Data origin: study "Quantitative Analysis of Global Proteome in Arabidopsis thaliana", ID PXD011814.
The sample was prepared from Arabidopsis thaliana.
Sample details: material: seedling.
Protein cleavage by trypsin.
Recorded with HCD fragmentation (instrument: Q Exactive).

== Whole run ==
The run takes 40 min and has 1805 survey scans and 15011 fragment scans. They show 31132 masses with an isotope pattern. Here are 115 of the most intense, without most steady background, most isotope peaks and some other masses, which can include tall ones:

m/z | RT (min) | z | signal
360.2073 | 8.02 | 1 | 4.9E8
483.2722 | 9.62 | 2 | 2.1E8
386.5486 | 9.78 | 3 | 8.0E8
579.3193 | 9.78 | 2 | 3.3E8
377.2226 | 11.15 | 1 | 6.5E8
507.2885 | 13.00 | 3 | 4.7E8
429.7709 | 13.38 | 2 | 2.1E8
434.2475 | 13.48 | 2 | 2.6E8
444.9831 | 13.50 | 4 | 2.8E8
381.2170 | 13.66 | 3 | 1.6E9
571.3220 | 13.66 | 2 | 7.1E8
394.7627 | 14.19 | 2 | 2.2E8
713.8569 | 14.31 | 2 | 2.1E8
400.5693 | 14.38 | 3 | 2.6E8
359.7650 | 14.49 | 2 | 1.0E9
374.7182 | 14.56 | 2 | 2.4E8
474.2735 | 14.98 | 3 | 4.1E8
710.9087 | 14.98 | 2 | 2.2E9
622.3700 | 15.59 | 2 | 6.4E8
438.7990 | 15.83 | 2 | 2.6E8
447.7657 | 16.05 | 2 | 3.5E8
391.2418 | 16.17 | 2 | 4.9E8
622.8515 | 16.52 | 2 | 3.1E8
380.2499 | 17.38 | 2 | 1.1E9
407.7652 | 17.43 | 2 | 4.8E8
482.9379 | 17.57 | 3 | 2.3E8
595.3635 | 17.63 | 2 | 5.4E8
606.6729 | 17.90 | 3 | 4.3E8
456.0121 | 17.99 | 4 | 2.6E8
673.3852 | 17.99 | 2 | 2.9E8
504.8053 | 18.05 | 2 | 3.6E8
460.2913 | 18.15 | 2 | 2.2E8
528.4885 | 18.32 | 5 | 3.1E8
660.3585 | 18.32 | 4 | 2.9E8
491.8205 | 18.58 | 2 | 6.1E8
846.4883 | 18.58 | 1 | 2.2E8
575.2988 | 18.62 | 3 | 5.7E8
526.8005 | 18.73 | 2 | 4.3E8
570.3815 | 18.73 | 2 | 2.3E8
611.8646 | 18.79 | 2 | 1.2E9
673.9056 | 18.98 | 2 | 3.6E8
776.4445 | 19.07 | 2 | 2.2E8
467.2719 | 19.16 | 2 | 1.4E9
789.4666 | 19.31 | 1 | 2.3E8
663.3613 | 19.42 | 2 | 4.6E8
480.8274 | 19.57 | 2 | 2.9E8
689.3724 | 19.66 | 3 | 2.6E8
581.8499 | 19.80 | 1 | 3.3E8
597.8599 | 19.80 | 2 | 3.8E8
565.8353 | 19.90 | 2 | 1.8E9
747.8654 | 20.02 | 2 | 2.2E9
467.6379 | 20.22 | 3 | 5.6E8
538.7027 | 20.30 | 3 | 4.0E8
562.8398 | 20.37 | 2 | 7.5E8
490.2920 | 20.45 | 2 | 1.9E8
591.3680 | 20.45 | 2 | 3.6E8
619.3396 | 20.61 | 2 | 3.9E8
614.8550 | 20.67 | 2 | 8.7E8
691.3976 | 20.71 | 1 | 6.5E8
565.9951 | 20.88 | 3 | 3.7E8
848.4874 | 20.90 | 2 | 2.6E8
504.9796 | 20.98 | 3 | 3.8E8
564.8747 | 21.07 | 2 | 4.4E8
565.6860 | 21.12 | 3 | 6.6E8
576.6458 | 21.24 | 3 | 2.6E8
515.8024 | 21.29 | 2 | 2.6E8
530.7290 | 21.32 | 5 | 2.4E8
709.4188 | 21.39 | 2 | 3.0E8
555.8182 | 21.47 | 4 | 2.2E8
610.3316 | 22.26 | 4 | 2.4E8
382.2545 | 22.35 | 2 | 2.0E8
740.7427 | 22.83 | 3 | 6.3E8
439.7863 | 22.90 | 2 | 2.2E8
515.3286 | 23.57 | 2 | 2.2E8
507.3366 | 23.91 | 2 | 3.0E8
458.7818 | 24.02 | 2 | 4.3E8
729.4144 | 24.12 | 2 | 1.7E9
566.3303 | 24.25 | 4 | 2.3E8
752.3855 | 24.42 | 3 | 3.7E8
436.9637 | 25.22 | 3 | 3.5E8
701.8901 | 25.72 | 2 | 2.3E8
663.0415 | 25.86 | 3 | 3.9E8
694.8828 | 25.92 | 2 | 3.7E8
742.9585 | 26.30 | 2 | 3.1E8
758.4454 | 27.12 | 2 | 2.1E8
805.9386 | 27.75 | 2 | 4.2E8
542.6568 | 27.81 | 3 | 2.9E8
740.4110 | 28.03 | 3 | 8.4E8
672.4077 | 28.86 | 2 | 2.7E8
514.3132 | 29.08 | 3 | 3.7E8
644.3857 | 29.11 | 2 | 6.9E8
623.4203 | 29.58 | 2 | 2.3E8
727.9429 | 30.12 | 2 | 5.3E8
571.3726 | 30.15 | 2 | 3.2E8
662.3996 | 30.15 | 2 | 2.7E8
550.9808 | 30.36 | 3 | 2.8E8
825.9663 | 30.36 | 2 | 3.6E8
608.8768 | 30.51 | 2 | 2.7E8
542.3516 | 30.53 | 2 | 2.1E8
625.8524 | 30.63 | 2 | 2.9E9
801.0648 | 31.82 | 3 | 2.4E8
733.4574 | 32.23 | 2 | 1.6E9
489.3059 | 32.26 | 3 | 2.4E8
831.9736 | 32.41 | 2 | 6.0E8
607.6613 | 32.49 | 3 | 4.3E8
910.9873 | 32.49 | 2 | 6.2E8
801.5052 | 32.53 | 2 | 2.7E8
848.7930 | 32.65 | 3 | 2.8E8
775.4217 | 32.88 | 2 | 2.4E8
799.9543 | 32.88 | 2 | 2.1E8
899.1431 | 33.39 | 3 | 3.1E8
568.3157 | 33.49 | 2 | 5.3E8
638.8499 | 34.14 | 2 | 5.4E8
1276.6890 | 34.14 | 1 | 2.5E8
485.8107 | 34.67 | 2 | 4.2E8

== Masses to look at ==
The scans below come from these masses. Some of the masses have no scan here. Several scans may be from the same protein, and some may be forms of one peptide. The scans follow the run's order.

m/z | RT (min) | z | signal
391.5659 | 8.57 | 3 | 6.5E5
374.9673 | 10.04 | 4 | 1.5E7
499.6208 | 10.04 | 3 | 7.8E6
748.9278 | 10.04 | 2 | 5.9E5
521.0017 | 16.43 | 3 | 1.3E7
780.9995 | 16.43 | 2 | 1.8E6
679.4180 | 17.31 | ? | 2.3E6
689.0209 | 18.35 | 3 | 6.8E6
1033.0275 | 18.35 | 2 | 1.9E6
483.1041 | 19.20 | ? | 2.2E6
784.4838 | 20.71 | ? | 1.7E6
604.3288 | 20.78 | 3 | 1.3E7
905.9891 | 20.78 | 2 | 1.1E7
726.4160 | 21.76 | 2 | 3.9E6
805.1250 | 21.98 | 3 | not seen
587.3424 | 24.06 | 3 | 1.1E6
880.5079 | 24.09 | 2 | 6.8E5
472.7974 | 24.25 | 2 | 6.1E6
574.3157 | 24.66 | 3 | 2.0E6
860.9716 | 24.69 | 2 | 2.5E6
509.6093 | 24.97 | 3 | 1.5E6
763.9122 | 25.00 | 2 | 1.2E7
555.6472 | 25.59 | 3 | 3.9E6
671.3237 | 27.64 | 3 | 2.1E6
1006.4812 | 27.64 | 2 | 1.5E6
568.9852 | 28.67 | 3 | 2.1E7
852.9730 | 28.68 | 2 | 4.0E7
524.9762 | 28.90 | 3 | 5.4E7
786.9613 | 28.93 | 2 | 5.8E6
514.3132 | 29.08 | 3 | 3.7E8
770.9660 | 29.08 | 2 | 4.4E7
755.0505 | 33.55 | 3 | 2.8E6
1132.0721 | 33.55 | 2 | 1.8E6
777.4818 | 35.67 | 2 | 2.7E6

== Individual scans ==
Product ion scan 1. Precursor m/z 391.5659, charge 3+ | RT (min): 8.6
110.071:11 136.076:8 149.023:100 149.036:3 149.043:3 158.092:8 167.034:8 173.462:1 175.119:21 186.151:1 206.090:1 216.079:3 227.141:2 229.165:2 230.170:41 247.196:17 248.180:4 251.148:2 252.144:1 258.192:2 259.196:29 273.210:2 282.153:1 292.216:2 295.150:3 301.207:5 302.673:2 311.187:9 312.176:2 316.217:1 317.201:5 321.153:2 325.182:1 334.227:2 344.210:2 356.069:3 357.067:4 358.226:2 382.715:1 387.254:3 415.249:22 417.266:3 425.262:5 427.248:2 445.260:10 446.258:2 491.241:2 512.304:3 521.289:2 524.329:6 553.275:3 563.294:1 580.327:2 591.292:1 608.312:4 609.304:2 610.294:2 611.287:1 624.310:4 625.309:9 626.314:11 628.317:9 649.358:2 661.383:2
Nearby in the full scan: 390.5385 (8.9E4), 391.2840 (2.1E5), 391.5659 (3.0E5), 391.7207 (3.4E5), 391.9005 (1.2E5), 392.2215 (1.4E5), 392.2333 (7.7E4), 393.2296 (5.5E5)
Proposed peptide: (tmt)-ANPHVIHR [99%]
From: Receptor-like cytoplasmic kinase 1 (CARK1, Q9LUT0)
Fragment matches: 175.12 y1; 312.18 y2; 425.26 y3; 524.33 y4; 661.38 y5; 301.21 b1; 415.25 b2; 512.30 b3; 649.36 b4; 325.18 b4^2; 158.09 y1-17; 295.15 y2-17; 273.21 a1; 387.25 a2; 110.07 immonium H; 230.17 intact tag

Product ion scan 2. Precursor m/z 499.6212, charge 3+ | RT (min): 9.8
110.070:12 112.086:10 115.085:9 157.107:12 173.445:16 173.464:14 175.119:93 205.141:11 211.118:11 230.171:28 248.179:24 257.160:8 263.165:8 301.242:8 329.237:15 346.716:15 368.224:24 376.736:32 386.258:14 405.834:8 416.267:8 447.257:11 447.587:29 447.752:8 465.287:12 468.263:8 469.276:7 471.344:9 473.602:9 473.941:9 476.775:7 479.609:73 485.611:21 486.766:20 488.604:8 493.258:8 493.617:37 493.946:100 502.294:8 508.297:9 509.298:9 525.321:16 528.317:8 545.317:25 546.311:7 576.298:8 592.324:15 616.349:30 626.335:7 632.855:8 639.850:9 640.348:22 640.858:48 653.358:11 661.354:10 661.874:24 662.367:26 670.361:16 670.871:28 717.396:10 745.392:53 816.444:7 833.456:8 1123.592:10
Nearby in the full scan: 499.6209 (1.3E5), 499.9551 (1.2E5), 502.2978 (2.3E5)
Proposed peptide: (tmt)-VSEAEARPPRR [99%]
From: RNA-binding protein CP29B, chloroplastic (CP29B, Q9ZUU4)
Fragment matches: 175.12 y1; 525.32 y4; 263.17 y4^2; 376.74 y6^2; 476.78 y8^2; 329.24 b1; 416.27 b2; 545.32 b3; 616.35 b4; 745.39 b5; 816.44 b6; 486.77 b7^2; 661.87 b10^2; 157.11 y1-18; 508.30 y4-17; 368.22 y6-17^2; 468.26 y8-17^2; 576.30 y10-17^2; 653.36 b10-17^2; 301.24 a1; 717.40 a5; 493.62 precursor-18^3; 493.95 precursor-17^3; 112.09 immonium R-17; 230.17 intact tag

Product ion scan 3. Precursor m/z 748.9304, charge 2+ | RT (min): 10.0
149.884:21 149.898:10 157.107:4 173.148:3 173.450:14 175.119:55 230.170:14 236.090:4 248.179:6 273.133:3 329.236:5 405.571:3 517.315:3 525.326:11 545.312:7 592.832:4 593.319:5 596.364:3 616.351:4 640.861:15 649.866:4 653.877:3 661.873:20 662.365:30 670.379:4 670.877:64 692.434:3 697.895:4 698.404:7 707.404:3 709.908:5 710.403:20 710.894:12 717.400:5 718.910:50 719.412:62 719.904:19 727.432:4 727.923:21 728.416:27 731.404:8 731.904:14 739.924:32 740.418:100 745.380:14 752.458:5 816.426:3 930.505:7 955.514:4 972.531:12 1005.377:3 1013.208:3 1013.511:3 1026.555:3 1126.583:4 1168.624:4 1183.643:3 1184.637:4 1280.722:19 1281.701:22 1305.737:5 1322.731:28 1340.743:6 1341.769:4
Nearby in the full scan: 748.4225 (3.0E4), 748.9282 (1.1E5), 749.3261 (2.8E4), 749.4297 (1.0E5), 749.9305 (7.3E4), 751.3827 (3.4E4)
Same neutral mass as scan 2, at another charge and at about the same time. The peaks in common include scan 2's b1, b3, b4, b5, b6, b10^2, y1 and y4.
Proposed peptide: (tmt)-VSEAEARPPRR [98%]
From: RNA-binding protein CP29B, chloroplastic (CP29B, Q9ZUU4)
Fragment matches: 175.12 y1; 525.33 y4; 752.46 y6; 1168.62 y10; 329.24 b1; 545.31 b3; 616.35 b4; 745.38 b5; 816.43 b6; 972.53 b7; 1322.73 b10; 661.87 b10^2; 157.11 y1-18; 955.51 b7-17; 517.32 a3; 717.40 a5; 739.92 precursor-18^2; 740.42 precursor-17^2; 230.17 intact tag

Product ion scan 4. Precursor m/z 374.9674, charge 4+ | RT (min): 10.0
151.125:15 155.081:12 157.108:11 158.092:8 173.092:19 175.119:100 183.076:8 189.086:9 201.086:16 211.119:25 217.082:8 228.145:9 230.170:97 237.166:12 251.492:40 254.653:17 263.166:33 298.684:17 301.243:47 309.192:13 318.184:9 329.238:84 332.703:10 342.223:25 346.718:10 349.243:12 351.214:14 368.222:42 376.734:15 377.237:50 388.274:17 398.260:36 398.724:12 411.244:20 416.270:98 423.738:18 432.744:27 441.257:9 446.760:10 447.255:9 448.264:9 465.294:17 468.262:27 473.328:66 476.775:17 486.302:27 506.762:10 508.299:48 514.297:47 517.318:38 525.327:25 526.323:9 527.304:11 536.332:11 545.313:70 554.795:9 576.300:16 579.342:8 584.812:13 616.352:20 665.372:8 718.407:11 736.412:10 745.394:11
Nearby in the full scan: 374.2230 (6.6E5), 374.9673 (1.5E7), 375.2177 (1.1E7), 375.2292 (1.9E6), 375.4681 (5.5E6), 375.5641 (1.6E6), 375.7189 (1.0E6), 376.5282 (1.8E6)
The same neutral mass as scan 2, at another charge and at about the same time. The peaks in common include scan 2's b3, b4, b5, y1, y4, y4^2, y6^2 and y8^2.
Proposed peptide: (tmt)-VSEAEARPPRR [99%]
From: RNA-binding protein CP29B, chloroplastic (CP29B, Q9ZUU4)
Fragment matches: 175.12 y1; 525.33 y4; 263.17 y4^2; 376.73 y6^2; 251.49 y6^3; 441.26 y7^2; 476.78 y8^2; 318.18 y8^3; 584.81 y10^2; 329.24 b1; 416.27 b2; 545.31 b3; 616.35 b4; 745.39 b5; 157.11 y1-18; 158.09 y1-17; 411.24 y3-17; 508.30 y4-17; 254.65 y4-17^2; 332.70 y5-17^2; 368.22 y6-17^2; 432.74 y7-17^2; 468.26 y8-17^2; 576.30 y10-17^2; 398.26 b2-18; 527.30 b3-18; 301.24 a1; 388.27 a2; 517.32 a3; 173.09 EA-28 internal; 183.08 EA-18 internal; 189.09 SE-28 internal; 201.09 EA internal; 217.08 SE internal; 228.15 AR internal; 351.21 RPP internal; 230.17 intact tag

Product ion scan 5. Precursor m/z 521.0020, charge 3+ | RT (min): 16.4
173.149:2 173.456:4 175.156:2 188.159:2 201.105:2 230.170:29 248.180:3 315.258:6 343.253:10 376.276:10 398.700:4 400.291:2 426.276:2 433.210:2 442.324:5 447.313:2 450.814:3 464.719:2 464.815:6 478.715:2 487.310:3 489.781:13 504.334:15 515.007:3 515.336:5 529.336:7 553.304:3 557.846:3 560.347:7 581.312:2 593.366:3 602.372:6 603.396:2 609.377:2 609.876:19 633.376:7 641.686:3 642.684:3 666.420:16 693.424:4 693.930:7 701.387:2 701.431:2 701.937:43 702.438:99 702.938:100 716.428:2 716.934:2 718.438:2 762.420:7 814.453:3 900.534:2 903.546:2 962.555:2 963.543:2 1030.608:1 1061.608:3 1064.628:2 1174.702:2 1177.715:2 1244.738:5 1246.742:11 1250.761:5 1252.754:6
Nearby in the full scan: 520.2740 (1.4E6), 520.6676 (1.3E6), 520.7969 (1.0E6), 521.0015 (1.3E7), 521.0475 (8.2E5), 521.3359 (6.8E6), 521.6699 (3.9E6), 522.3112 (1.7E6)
Proposed peptide: (tmt)-IVK(tmt)EEGAK(tmt) [99%]
From: Dihydrolipoyllysine-residue acetyltransferase component 2 of pyruvate dehydrogenase complex, mitochondrial (At3g13930, Q8RWN9)
Fragment matches: 376.28 y1; 447.31 y2; 504.33 y3; 633.38 y4; 762.42 y5; 560.35 y6^2; 609.88 y7^2; 343.25 b1; 442.32 b2; 400.29 b3^2; 464.82 b4^2; 529.34 b5^2; 557.85 b6^2; 593.37 b7^2; 487.31 y3-17; 315.26 a1; 230.17 intact tag

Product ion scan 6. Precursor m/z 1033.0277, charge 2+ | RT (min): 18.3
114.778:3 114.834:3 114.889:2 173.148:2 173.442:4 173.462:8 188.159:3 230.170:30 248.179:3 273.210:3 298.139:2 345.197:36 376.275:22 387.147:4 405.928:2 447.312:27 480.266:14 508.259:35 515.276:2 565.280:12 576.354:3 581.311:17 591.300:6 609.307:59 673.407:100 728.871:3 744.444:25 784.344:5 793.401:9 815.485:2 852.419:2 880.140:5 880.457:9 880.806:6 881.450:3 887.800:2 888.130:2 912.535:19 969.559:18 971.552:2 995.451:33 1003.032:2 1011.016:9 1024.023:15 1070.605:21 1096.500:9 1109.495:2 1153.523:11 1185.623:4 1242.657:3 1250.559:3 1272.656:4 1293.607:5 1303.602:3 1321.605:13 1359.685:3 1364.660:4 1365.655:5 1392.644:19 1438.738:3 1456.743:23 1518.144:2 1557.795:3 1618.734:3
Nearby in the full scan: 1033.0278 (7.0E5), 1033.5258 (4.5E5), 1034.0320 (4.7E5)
Proposed peptide: (tmt)-DYTPSSDTGPAAPEAK(tmt) [99%]
From: Dihydrolipoyllysine-residue acetyltransferase component 2 of pyruvate dehydrogenase complex, mitochondrial (At3g13930, Q8RWN9)
Fragment matches: 376.28 y1; 447.31 y2; 576.35 y3; 673.41 y4; 744.44 y5; 815.49 y6; 912.54 y7; 969.56 y8; 1070.61 y9; 1185.62 y10; 1272.66 y11; 1359.69 y12; 1456.74 y13; 728.87 y13^2; 1557.80 y14; 345.20 b1; 508.26 b2; 609.31 b3; 793.40 b5; 995.45 b7; 1096.50 b8; 1153.52 b9; 1250.56 b10; 1321.61 b11; 1392.64 b12; 1618.73 b14; 1438.74 y13-18; 852.42 y15-17^2; 591.30 b3-18; 1303.60 b11-18; 480.27 a2; 581.31 a3; 1293.61 a11; 1364.66 a12; 1024.02 precursor-18^2; 298.14 APE internal; 230.17 intact tag; 1365.66 a12+i

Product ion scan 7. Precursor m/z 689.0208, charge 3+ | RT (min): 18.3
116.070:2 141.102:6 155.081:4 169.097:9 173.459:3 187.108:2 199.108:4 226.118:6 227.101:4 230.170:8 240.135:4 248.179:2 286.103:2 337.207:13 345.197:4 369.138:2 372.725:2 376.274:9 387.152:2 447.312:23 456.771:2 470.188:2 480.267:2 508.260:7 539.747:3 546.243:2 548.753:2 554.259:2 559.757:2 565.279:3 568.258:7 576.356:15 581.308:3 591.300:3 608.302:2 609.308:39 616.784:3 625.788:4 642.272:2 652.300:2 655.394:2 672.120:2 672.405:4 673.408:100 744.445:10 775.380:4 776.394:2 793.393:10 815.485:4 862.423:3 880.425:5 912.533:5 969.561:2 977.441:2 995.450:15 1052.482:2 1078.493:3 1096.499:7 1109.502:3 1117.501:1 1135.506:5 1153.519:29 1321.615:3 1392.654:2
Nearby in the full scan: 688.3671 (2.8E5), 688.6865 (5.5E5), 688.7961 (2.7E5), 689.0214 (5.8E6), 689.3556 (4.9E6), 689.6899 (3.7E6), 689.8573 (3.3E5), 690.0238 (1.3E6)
Same neutral mass as scan 6, in a different charge state and at about the same time. Recurring here: scan 6's y1, y2, y3, y4, y5, y6, y7 and y8.
Proposed peptide: (tmt)-DYTPSSDTGPAAPEAK(tmt) [99%]
From: Dihydrolipoyllysine-residue acetyltransferase component 2 of pyruvate dehydrogenase complex, mitochondrial (At3g13930, Q8RWN9)
Fragment matches: 376.27 y1; 447.31 y2; 576.36 y3; 673.41 y4; 337.21 y4^2; 744.45 y5; 372.73 y5^2; 815.49 y6; 912.53 y7; 456.77 y7^2; 969.56 y8; 345.20 b1; 508.26 b2; 609.31 b3; 793.39 b5; 880.43 b6; 995.45 b7; 1096.50 b8; 1153.52 b9; 1321.62 b11; 1392.65 b12; 655.39 y4-18; 591.30 b3-18; 775.38 b5-18; 977.44 b7-18; 1078.49 b8-18; 1135.51 b9-18; 480.27 a2; 581.31 a3; 141.10 PA-28 internal; 155.08 GP internal; 169.10 PA internal; 199.11 TP internal; 226.12 GPA internal; 227.10 PE internal; 240.14 PAA internal; 387.15 PSSD internal; 230.17 intact tag

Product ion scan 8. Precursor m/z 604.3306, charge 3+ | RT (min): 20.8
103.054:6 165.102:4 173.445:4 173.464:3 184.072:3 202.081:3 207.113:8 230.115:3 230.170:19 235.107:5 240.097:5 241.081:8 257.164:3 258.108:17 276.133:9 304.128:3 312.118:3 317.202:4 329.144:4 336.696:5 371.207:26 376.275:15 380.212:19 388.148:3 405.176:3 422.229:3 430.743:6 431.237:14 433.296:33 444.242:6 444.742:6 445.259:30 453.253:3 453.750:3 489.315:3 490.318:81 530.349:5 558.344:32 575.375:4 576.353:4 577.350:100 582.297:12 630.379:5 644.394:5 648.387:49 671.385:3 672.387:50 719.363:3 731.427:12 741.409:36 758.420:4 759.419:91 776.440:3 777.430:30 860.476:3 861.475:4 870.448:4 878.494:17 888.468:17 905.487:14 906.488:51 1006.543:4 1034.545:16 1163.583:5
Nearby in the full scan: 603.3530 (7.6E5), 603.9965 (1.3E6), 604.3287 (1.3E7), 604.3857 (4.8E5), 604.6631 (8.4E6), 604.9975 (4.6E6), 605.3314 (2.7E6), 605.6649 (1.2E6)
Proposed peptide: (tmt)-SQLNSFQEASGGK(tmt) [99%]
From: Dihydrolipoyllysine-residue acetyltransferase component 2 of pyruvate dehydrogenase complex, mitochondrial (At3g13930, Q8RWN9)
Fragment matches: 376.28 y1; 433.30 y2; 490.32 y3; 577.35 y4; 648.39 y5; 777.43 y6; 905.49 y7; 317.20 b1; 445.26 b2; 558.34 b3; 672.39 b4; 759.42 b5; 906.49 b6; 1034.55 b7; 1163.58 b8; 630.38 y5-18; 380.21 y6-18^2; 444.24 y7-18^2; 741.41 b5-18; 530.35 a3; 644.39 a4; 731.43 a5; 878.49 a6; 184.07 NS-18 internal; 202.08 NS internal; 207.11 SF-28 internal; 230.12 QE-28 internal; 235.11 SF internal; 240.10 QE-18 internal; 258.11 QE internal; 276.13 FQ internal; 329.14 QEA internal; 405.18 FQE internal; 230.17 intact tag; 444.74 y7-18^2+i

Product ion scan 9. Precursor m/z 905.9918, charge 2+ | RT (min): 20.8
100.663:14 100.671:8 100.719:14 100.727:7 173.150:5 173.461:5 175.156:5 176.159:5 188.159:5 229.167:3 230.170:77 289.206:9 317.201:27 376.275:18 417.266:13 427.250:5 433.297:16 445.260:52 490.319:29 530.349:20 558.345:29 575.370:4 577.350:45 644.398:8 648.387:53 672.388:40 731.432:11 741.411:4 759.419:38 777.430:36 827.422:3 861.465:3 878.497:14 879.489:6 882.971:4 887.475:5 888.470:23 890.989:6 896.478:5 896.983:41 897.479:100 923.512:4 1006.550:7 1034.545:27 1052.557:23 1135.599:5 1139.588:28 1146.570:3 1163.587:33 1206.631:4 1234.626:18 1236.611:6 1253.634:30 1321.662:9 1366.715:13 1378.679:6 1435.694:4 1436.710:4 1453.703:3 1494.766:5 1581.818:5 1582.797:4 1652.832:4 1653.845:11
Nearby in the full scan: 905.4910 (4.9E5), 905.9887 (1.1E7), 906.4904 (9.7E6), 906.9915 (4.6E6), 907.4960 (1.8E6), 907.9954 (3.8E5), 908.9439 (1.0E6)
The same neutral mass as scan 8, at another charge and at about the same time. Shared peaks include that scan's b7, b8, y1, y2, y3, y4, y5 and y6.
Proposed peptide: (tmt)-SQLNSFQEASGGK(tmt) [99%]
From: Dihydrolipoyllysine-residue acetyltransferase component 2 of pyruvate dehydrogenase complex, mitochondrial (At3g13930, Q8RWN9)
Fragment matches: 376.28 y1; 433.30 y2; 490.32 y3; 577.35 y4; 648.39 y5; 777.43 y6; 1052.56 y8; 1139.59 y9; 1253.63 y10; 1366.72 y11; 1494.77 y12; 317.20 b1; 445.26 b2; 558.35 b3; 672.39 b4; 759.42 b5; 1034.55 b7; 1163.59 b8; 1234.63 b9; 1321.66 b10; 1378.68 b11; 1435.69 b12; 887.48 y7-18; 1236.61 y10-17; 427.25 b2-18; 741.41 b5-18; 888.47 b6-18; 1146.57 b8-17; 289.21 a1; 417.27 a2; 530.35 a3; 1006.55 a7; 1135.60 a8; 1206.63 a9; 896.98 precursor-18^2; 897.48 precursor-17^2; 230.17 intact tag; 1436.71 b12+i

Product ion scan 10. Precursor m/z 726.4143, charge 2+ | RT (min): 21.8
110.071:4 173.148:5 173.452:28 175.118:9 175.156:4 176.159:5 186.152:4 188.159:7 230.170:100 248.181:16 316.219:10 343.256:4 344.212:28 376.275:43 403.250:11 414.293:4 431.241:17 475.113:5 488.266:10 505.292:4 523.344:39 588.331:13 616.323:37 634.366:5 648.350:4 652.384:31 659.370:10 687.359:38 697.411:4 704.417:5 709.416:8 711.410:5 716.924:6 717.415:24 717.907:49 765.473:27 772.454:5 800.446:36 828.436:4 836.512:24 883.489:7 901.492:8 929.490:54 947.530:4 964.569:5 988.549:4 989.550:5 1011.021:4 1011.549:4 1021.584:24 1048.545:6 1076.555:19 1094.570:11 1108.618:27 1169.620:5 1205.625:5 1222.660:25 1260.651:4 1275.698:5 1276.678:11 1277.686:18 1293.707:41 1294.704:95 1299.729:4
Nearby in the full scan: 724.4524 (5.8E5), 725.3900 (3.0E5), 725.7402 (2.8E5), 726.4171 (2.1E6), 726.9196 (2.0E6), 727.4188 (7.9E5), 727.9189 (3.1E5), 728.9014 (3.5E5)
Proposed peptide: (tmt)-NSGQALEFK(tmt) [50%]; or (tmt)-NSGQAIEFK(tmt) [50%]
From: Pre-mRNA-splicing factor SLU7-A (SMP1, Q9SHY8) (or a close relative)
Fragment matches, assuming the first: 376.28 y1; 523.34 y2; 652.38 y3; 765.47 y4; 836.51 y5; 964.57 y6; 1021.58 y7; 1108.62 y8; 344.21 b1; 431.24 b2; 488.27 b3; 616.32 b4; 687.36 b5; 800.45 b6; 929.49 b7; 1076.56 b8; 947.53 y6-17; 316.22 a1; 403.25 a2; 588.33 a4; 659.37 a5; 772.45 a6; 901.49 a7; 717.42 precursor-18^2; 717.91 precursor-17^2; 230.17 intact tag

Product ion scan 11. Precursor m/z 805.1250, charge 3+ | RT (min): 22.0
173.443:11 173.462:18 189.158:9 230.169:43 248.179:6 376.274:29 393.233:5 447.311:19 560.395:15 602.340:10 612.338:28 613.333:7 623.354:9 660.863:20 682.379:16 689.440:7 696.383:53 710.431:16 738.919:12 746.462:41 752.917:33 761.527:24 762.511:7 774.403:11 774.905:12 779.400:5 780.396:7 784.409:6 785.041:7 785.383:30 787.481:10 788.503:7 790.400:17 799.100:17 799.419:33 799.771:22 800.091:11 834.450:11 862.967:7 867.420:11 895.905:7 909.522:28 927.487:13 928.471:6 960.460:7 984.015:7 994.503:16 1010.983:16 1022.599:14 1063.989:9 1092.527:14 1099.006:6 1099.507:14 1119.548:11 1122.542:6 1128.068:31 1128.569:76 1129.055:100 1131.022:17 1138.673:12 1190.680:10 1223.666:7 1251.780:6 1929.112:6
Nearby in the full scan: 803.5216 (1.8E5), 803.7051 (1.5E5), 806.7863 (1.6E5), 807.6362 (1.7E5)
Proposed peptide: (tmt)-EK(tmt)YETNPALYGELAK(tmt) [99%]
From: Beta carbonic anhydrase 1, chloroplastic (BCA1, P27140) (or a close relative)
Fragment matches: 376.27 y1; 447.31 y2; 560.40 y3; 689.44 y4; 746.46 y5; 909.52 y6; 1022.60 y7; 1190.68 y9; 1223.67 b6; 612.34 b6^2; 660.86 b7^2; 696.38 b8^2; 752.92 b9^2; 834.45 b10^2; 862.97 b11^2; 927.49 b12^2; 984.02 b13^2; 230.17 intact tag

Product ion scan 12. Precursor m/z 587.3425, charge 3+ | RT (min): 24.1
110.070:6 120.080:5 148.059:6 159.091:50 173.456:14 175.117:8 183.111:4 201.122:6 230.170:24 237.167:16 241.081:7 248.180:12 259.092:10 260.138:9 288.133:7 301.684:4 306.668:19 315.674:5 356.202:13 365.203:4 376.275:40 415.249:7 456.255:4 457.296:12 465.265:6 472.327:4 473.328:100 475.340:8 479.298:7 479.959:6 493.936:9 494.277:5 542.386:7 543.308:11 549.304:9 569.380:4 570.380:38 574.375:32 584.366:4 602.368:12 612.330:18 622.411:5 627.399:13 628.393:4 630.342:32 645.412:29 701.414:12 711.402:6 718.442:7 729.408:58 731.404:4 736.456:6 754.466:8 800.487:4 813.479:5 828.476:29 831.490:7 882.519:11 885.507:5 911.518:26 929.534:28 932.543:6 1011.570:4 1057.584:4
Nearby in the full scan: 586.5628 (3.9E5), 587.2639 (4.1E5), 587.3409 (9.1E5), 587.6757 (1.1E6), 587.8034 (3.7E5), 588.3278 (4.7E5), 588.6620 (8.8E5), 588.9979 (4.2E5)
Proposed peptide: (tmt)-GQQSVVTWATPK(tmt) [99%]
From: Receptor-like cytoplasmic kinase 1 (CARK1, Q9LUT0)
Fragment matches: 376.28 y1; 473.33 y2; 237.17 y2^2; 574.38 y3; 645.41 y4; 831.49 y5; 932.54 y6; 415.25 b2; 543.31 b3; 630.34 b4; 729.41 b5; 828.48 b6; 627.40 y4-18; 813.48 y5-18; 612.33 b4-18; 711.40 b5-18; 911.52 b7-18; 701.41 a5; 800.49 a6; 183.11 VT-18 internal; 201.12 VT internal; 260.14 TW-28 internal; 288.13 TW internal; 159.09 immonium W; 230.17 intact tag

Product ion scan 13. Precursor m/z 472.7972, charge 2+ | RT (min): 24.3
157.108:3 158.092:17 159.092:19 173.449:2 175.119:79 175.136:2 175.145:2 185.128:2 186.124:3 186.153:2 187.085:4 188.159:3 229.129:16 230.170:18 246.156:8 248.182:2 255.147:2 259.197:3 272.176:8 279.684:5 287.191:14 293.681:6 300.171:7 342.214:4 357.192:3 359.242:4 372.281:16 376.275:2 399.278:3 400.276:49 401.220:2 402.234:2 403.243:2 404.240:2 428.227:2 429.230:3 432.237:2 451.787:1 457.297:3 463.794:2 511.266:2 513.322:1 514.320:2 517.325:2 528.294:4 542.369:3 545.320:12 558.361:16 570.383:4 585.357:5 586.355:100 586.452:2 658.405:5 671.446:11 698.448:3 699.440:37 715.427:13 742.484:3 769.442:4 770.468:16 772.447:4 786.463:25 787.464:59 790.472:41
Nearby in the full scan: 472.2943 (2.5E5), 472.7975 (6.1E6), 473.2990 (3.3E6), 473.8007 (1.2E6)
Proposed peptide: unknown

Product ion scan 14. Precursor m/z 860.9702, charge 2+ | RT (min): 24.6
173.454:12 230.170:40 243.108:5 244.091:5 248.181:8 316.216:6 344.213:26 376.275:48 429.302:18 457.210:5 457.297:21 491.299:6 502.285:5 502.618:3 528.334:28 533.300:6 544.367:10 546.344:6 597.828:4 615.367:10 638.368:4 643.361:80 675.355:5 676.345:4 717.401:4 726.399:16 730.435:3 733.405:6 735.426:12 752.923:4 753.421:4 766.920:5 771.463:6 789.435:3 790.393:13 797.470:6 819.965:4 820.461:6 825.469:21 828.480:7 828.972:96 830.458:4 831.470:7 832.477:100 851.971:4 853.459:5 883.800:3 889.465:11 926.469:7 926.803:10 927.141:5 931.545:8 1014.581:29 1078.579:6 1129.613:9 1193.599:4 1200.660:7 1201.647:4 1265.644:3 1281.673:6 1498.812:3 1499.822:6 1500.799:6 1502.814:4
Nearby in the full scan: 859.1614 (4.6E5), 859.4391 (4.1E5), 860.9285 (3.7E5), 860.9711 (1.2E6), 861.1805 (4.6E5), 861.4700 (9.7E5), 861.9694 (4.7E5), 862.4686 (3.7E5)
Proposed peptide: (tmt)-NIAN(deam)M(ox)VPPFDK(tmt) [99%]
From: Beta carbonic anhydrase 1, chloroplastic (BCA1, P27140) (or a close relative)
Fragment matches: 376.28 y1; 491.30 y2; 638.37 y3; 735.43 y4; 832.48 y5; 931.55 y6; 1078.58 y7; 1193.60 y8; 344.21 b1; 457.30 b2; 528.33 b3; 643.36 b4; 790.39 b5; 889.47 b6; 1014.58 y7-64; 1129.61 y8-64; 726.40 b5-64; 825.47 b6-64; 1281.67 b10-64; 316.22 a1; 429.30 a2; 615.37 a4; 828.97 precursor-64^2; 851.97 precursor-18^2; 457.21 PPFD internal; 230.17 intact tag

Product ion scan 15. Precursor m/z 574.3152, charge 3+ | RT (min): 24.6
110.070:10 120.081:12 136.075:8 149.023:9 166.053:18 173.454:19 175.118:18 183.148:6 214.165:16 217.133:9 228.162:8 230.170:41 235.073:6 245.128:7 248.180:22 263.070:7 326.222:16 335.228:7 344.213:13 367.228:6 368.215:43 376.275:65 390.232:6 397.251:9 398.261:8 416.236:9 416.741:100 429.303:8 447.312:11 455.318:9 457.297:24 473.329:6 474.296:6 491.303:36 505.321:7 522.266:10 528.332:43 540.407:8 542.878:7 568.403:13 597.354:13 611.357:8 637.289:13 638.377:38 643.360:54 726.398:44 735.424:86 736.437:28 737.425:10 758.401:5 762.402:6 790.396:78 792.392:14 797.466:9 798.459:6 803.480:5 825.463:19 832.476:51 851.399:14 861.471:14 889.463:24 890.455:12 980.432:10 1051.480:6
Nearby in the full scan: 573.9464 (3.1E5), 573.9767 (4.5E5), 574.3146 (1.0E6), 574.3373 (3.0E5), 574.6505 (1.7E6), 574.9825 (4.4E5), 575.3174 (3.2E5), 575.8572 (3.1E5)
Same neutral mass as scan 14, in a different charge state and at about the same time. The peaks in common include that scan's b3, b4, b5, b6, y1, y2, y4 and y5.
Proposed peptide: (tmt)-NIAN(deam)M(ox)VPPFDK(tmt) [99%]
From: Beta carbonic anhydrase 1, chloroplastic (BCA1, P27140) (or a close relative)
Fragment matches: 376.28 y1; 491.30 y2; 735.42 y4; 368.22 y4^2; 832.48 y5; 416.74 y5^2; 344.21 b1; 457.30 b2; 528.33 b3; 643.36 b4; 790.40 b5; 889.46 b6; 726.40 b5-64; 825.46 b6-64; 429.30 a2; 762.40 a5; 861.47 a6; 217.13 PF-28 internal; 235.07 N(deam)M(ox)-28 internal; 245.13 PF internal; 263.07 N(deam)M(ox) internal; 120.08 immonium F; 230.17 intact tag

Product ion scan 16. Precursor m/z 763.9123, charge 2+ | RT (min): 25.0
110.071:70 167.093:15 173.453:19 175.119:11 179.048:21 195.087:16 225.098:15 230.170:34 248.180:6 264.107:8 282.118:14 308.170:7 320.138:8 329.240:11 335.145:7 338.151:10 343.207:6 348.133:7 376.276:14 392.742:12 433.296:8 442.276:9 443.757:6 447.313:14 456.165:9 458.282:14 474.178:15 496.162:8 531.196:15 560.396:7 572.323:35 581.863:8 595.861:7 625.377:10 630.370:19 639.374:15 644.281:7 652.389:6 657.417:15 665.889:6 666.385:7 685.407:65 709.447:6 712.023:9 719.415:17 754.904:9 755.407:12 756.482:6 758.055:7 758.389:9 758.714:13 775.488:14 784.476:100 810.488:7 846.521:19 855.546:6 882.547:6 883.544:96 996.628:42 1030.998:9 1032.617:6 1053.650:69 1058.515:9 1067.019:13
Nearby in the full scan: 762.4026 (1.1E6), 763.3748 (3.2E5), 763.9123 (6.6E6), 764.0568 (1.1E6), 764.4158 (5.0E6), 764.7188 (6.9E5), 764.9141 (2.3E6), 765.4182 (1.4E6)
Proposed peptide: (tmt)-VENIVVIGHSAC(cam) [99%]
From: Beta carbonic anhydrase 1, chloroplastic (BCA1, P27140) (or a close relative)
Fragment matches: 179.05 y1; 474.18 y4; 531.20 y5; 644.28 y6; 329.24 b1; 458.28 b2; 572.32 b3; 685.41 b4; 784.48 b5; 883.54 b6; 996.63 b7; 1053.65 b8; 595.86 b9^2; 639.37 b10^2; 456.17 y4-18; 630.37 b10-18^2; 665.89 b11-18^2; 666.39 b11-17^2; 657.42 a4; 756.48 a5; 855.55 a6; 754.90 precursor-18^2; 167.09 GH-28 internal; 195.09 GH internal; 225.10 HS internal; 264.11 GHS-18 internal; 282.12 GHS internal; 308.17 IGH internal; 110.07 immonium H; 230.17 intact tag; 755.41 precursor-18^2+i

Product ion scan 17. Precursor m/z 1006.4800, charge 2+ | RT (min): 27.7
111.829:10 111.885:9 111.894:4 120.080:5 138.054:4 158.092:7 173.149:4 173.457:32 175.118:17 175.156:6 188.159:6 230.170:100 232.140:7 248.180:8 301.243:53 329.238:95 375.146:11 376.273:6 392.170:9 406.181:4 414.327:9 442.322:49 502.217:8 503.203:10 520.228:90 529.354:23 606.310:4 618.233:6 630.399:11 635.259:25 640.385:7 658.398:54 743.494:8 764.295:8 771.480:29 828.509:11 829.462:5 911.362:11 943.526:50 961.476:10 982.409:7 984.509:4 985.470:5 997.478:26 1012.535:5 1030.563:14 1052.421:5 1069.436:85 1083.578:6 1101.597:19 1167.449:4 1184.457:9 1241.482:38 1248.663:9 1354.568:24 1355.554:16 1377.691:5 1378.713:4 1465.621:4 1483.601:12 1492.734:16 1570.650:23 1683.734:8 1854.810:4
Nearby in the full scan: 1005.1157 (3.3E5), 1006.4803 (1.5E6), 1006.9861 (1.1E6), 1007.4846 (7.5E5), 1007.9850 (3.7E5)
Proposed peptide: (tmt)-VISELGDSAFEDQC(cam)GR [99%]
From: Beta carbonic anhydrase 1, chloroplastic (BCA1, P27140)
Fragment matches: 175.12 y1; 232.14 y2; 392.17 y3; 520.23 y4; 635.26 y5; 764.30 y6; 911.36 y7; 982.41 y8; 1069.44 y9; 1184.46 y10; 1241.48 y11; 1354.57 y12; 1483.60 y13; 1570.65 y14; 1683.73 y15; 329.24 b1; 442.32 b2; 529.35 b3; 658.40 b4; 771.48 b5; 828.51 b6; 943.53 b7; 1030.56 b8; 1101.60 b9; 1248.66 b10; 1377.69 b11; 1492.73 b12; 158.09 y1-17; 375.15 y3-17; 502.22 y4-18; 503.20 y4-17; 618.23 y5-17; 1052.42 y9-17; 1167.45 y10-17; 640.39 b4-18; 1083.58 b9-18; 301.24 a1; 414.33 a2; 630.40 a4; 997.48 precursor-18^2; 120.08 immonium F; 230.17 intact tag

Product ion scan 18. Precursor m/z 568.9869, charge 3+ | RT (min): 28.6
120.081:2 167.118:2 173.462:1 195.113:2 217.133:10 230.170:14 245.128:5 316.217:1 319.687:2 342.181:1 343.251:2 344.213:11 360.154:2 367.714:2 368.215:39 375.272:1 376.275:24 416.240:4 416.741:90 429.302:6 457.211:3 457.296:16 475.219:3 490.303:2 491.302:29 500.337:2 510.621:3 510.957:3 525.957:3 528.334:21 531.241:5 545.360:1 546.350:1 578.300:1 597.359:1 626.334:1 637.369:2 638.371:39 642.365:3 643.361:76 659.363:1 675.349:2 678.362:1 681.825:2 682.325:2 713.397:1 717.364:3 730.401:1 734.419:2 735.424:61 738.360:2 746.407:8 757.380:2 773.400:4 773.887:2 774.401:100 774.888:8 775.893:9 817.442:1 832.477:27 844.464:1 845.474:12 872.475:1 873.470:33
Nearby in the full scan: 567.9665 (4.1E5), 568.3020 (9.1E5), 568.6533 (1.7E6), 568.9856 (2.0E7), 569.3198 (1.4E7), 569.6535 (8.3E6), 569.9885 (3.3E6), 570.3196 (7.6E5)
Relative to scan 15, the neutral mass is about 15.98 Da lighter. The peaks in common include that scan's b3, b4, y1, y2, y4, y4^2, y5 and y5^2. Moved by the same mass: that scan's b5 to 774.40, b6 to 873.47.
Proposed peptide: (tmt)-NIAN(deam)MVPPFDK(tmt) [99%]
From: Beta carbonic anhydrase 1, chloroplastic (BCA1, P27140) (or a close relative)
Fragment matches: 376.28 y1; 491.30 y2; 638.37 y3; 319.69 y3^2; 735.42 y4; 368.22 y4^2; 832.48 y5; 416.74 y5^2; 344.21 b1; 457.30 b2; 528.33 b3; 643.36 b4; 774.40 b5; 873.47 b6; 626.33 b4-17; 757.38 b5-17; 316.22 a1; 429.30 a2; 500.34 a3; 746.41 a5; 845.47 a6; 167.12 PP-28 internal; 195.11 PP internal; 217.13 PF-28 internal; 245.13 PF internal; 342.18 PPF internal; 360.15 PFD internal; 457.21 PPFD internal; 120.08 immonium F; 230.17 intact tag

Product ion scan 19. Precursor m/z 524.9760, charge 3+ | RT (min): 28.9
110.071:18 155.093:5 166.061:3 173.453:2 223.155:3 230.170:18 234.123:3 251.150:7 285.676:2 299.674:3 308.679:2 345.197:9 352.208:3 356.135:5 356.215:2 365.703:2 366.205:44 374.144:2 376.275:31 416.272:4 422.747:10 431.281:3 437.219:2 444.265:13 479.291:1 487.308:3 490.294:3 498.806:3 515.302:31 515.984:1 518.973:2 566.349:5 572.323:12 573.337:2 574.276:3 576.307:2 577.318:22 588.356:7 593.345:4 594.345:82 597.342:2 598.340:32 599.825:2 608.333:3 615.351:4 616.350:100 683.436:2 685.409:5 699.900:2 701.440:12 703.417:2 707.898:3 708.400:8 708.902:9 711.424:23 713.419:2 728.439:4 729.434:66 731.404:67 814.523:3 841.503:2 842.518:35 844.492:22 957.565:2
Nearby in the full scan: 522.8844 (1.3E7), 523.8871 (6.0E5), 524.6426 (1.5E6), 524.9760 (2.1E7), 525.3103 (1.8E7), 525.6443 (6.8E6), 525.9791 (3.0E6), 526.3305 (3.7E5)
Proposed peptide: (tmt)-DVATILHW(diox)K(tmt) [90%]
From: Beta carbonic anhydrase 1, chloroplastic (BCA1, P27140)
Fragment matches: 376.28 y1; 594.35 y2; 731.40 y3; 366.21 y3^2; 844.49 y4; 422.75 y4^2; 957.57 y5; 479.29 y5^2; 345.20 b1; 444.27 b2; 515.30 b3; 616.35 b4; 729.43 b5; 842.52 b6; 490.29 b7^2; 577.32 y2-17; 598.34 b4-18; 711.42 b5-18; 416.27 a2; 487.31 a3; 588.36 a4; 701.44 a5; 814.52 a6; 518.97 precursor-18^3; 223.16 LH-28 internal; 251.15 LH internal; 356.14 HW(diox) internal; 110.07 immonium H; 230.17 intact tag

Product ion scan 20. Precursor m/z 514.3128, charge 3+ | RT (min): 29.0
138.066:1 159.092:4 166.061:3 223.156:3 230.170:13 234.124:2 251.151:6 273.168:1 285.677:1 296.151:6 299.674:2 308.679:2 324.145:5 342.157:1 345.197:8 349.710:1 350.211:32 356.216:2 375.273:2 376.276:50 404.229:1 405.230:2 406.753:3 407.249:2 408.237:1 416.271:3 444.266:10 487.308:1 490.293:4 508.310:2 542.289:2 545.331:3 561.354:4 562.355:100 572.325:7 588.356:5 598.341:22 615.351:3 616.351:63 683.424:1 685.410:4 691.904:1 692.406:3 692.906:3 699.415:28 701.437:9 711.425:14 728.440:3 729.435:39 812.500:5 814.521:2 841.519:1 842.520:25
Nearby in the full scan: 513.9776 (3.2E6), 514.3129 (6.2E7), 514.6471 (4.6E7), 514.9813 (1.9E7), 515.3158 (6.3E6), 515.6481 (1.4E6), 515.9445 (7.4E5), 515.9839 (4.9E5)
Against scan 19, the neutral mass is about 31.99 Da lighter. Recurring here: scan 19's b1, b2, b4, b5, b6, b7^2 and y1. Shifted by that mass, divided by the ion's charge: that scan's y2 to 562.36, y3 to 699.42, y3^2 to 350.21, y4 to 812.50, y4^2 to 406.75.
Proposed peptide: (tmt)-DVATILHWK(tmt) [99%]
From: Beta carbonic anhydrase 1, chloroplastic (BCA1, P27140)
Fragment matches: 376.28 y1; 562.36 y2; 699.42 y3; 350.21 y3^2; 812.50 y4; 406.75 y4^2; 345.20 b1; 444.27 b2; 616.35 b4; 729.44 b5; 842.52 b6; 490.29 b7^2; 545.33 y2-17; 273.17 y2-17^2; 598.34 b4-18; 711.43 b5-18; 416.27 a2; 487.31 a3; 588.36 a4; 701.44 a5; 814.52 a6; 508.31 precursor-18^3; 223.16 LH-28 internal; 251.15 LH internal; 296.15 HW-28 internal; 324.15 HW internal; 159.09 immonium W; 230.17 intact tag

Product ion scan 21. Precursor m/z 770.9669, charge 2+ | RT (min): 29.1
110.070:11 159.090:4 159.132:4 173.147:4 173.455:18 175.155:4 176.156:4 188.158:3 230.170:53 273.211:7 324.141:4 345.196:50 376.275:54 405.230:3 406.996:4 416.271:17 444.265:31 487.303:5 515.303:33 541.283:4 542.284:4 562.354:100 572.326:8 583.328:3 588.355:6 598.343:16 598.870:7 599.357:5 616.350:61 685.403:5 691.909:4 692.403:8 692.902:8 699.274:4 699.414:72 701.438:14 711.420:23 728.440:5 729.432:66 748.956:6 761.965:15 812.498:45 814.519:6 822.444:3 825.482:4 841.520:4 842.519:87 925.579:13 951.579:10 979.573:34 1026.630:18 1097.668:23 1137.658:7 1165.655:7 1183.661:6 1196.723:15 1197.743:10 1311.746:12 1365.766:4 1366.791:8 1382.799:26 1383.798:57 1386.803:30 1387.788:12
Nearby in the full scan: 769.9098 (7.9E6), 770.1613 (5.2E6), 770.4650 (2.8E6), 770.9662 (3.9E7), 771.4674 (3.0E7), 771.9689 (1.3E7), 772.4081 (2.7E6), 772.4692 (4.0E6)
The same neutral mass as scan 20, in a different charge state and at about the same time. The peaks in common include that scan's b2, b4, b5, b6, y1, y2, y3 and y4.
Proposed peptide: (tmt)-DVATILHWK(tmt) [99%]
From: Beta carbonic anhydrase 1, chloroplastic (BCA1, P27140)
Fragment matches: 376.28 y1; 562.35 y2; 699.41 y3; 812.50 y4; 925.58 y5; 1026.63 y6; 1097.67 y7; 1196.72 y8; 598.87 y8^2; 345.20 b1; 444.27 b2; 515.30 b3; 616.35 b4; 729.43 b5; 842.52 b6; 979.57 b7; 1165.66 b8; 583.33 b8^2; 598.34 b4-18; 711.42 b5-18; 416.27 a2; 487.30 a3; 588.36 a4; 701.44 a5; 814.52 a6; 951.58 a7; 1137.66 a8; 761.97 precursor-18^2; 110.07 immonium H; 159.09 immonium W; 230.17 intact tag

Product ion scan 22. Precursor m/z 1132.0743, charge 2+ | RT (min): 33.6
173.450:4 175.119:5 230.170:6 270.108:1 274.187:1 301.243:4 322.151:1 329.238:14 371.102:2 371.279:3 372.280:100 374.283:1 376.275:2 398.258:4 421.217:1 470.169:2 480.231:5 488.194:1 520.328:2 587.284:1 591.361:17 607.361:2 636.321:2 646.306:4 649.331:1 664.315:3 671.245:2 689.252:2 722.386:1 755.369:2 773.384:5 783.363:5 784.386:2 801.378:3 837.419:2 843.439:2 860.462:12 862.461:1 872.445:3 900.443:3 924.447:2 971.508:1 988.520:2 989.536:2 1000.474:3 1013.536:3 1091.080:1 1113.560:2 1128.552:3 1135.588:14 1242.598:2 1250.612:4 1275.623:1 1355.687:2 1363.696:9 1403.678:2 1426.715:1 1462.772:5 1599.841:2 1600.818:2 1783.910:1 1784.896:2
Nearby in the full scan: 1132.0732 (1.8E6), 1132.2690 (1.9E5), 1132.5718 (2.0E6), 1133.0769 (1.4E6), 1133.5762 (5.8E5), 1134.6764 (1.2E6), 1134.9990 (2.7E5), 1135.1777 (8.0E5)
Proposed peptide: (tmt)-VC(triox)PSHVLDFQPGDAFVVR [90%]
From: Beta carbonic anhydrase 1, chloroplastic (BCA1, P27140)
Fragment matches: 175.12 y1; 274.19 y2; 520.33 y4; 591.36 y5; 860.46 y8; 988.52 y9; 1135.59 y10; 1250.61 y11; 1363.70 y12; 1462.77 y13; 1783.91 y16; 329.24 b1; 480.23 b2; 664.32 b4; 801.38 b5; 900.44 b6; 1013.54 b7; 1128.55 b8; 1275.62 b9; 1403.68 b10; 843.44 y8-17; 646.31 b4-18; 783.36 b5-18; 301.24 a1; 636.32 a4; 773.38 a5; 872.45 a6; 270.11 PGD internal; 322.15 PSH internal; 421.22 PSHV internal; 587.28 PGDAFV internal; 649.33 PSHVLD internal; 230.17 intact tag

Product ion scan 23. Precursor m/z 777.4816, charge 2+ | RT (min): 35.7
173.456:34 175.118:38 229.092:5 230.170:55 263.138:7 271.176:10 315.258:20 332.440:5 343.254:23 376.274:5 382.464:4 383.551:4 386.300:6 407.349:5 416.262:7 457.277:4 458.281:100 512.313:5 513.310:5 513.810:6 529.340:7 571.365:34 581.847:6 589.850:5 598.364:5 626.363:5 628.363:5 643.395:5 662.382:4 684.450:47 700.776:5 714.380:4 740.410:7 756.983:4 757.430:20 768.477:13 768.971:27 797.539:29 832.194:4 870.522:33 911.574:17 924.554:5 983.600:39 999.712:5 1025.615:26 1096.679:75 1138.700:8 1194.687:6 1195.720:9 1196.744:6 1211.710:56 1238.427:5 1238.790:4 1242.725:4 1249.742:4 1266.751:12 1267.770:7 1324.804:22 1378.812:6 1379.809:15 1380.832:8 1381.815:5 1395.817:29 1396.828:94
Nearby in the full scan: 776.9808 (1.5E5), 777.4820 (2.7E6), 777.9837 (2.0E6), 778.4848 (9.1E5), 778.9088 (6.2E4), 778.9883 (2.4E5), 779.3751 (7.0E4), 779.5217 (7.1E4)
Proposed peptide: (tmt)-LDILINNLGAIR [99%]
From: Tropinone reductase homolog At1g07440 (At1g07440, P0DKI3)
Fragment matches: 175.12 y1; 416.26 y4; 529.34 y5; 643.40 y6; 757.43 y7; 870.52 y8; 983.60 y9; 1096.68 y10; 1211.71 y11; 343.25 b1; 458.28 b2; 571.37 b3; 684.45 b4; 797.54 b5; 911.57 b6; 1025.62 b7; 1138.70 b8; 1195.72 b9; 1266.75 b10; 271.18 y2-17; 512.31 y5-17; 626.36 y6-17; 740.41 y7-17; 1194.69 y11-17; 1249.74 b10-17; 315.26 a1; 768.48 precursor-18^2; 768.97 precursor-17^2; 229.09 NN internal; 230.17 intact tag

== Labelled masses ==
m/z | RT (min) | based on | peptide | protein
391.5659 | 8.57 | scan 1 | (tmt)-ANPHVIHR | CARK1
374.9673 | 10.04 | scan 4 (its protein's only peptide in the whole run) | (tmt)-VSEAEARPPRR | CP29B (rests on one peptide)
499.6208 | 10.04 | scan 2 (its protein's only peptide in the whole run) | (tmt)-VSEAEARPPRR | CP29B (rests on one peptide)
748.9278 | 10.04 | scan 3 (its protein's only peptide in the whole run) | (tmt)-VSEAEARPPRR | CP29B (rests on one peptide)
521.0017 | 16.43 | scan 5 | (tmt)-IVK(tmt)EEGAK(tmt) | At3g13930
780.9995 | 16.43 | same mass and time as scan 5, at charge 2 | (tmt)-IVK(tmt)EEGAK(tmt) | At3g13930
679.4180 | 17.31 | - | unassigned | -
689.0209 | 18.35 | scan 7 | (tmt)-DYTPSSDTGPAAPEAK(tmt) | At3g13930
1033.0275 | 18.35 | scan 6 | (tmt)-DYTPSSDTGPAAPEAK(tmt) | At3g13930
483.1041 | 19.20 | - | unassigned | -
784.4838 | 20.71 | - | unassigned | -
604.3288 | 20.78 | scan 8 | (tmt)-SQLNSFQEASGGK(tmt) | At3g13930
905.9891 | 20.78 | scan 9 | (tmt)-SQLNSFQEASGGK(tmt) | At3g13930
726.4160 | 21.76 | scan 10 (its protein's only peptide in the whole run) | (tmt)-NSGQALEFK(tmt) (I or L uncertain) | SMP1 (or a close relative) (rests on one peptide)
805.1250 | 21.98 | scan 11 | (tmt)-EK(tmt)YETNPALYGELAK(tmt) | BCA1 (or a close relative)
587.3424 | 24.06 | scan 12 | (tmt)-GQQSVVTWATPK(tmt) | CARK1
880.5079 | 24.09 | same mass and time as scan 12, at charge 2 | (tmt)-GQQSVVTWATPK(tmt) | CARK1
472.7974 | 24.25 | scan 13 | unassigned | -
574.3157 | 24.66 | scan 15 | (tmt)-NIAN(deam)M(ox)VPPFDK(tmt) | BCA1 (or a close relative)
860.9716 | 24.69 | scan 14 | (tmt)-NIAN(deam)M(ox)VPPFDK(tmt) | BCA1 (or a close relative)
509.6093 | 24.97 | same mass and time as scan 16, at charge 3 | (tmt)-VENIVVIGHSAC(cam) | BCA1 (or a close relative)
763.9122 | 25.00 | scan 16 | (tmt)-VENIVVIGHSAC(cam) | BCA1 (or a close relative)
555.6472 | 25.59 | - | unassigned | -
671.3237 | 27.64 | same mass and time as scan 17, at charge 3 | (tmt)-VISELGDSAFEDQC(cam)GR | BCA1
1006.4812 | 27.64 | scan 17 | (tmt)-VISELGDSAFEDQC(cam)GR | BCA1
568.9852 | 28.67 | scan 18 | (tmt)-NIAN(deam)MVPPFDK(tmt) | BCA1 (or a close relative)
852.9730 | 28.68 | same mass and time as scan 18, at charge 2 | (tmt)-NIAN(deam)MVPPFDK(tmt) | BCA1 (or a close relative)
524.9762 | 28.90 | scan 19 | (tmt)-DVATILHW(diox)K(tmt) | BCA1
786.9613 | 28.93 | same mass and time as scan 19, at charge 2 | (tmt)-DVATILHW(diox)K(tmt) | BCA1
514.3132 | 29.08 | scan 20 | (tmt)-DVATILHWK(tmt) | BCA1
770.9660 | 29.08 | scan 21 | (tmt)-DVATILHWK(tmt) | BCA1
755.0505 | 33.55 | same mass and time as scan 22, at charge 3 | (tmt)-VC(triox)PSHVLDFQPGDAFVVR | BCA1
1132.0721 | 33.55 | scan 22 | (tmt)-VC(triox)PSHVLDFQPGDAFVVR | BCA1
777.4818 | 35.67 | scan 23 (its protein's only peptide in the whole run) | (tmt)-LDILINNLGAIR | At1g07440 (rests on one peptide)

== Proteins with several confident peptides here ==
- Scans 1 and 12: 2 peptides of Receptor-like cytoplasmic kinase 1 (CARK1, Q9LUT0). These scans cover residues 191-198 and 283-294 of its 364 residues.
- Scans 5, 6, 7, 8 and 9: 3 peptides of Dihydrolipoyllysine-residue acetyltransferase component 2 of pyruvate dehydrogenase complex, mitochondrial (At3g13930, Q8RWN9). These scans cover residues 168-175, 198-213 and 351-363 of its 539 residues.
- Scans 11, 14, 15, 16, 17, 18, 19, 20, 21 and 22: 6 peptides of Beta carbonic anhydrase 1, chloroplastic (BCA1, P27140). These scans cover residues 142-156, 172-200, 219-230, 264-279 and 338-346 of its 347 residues. 3 of the peptides could also come from a close relative.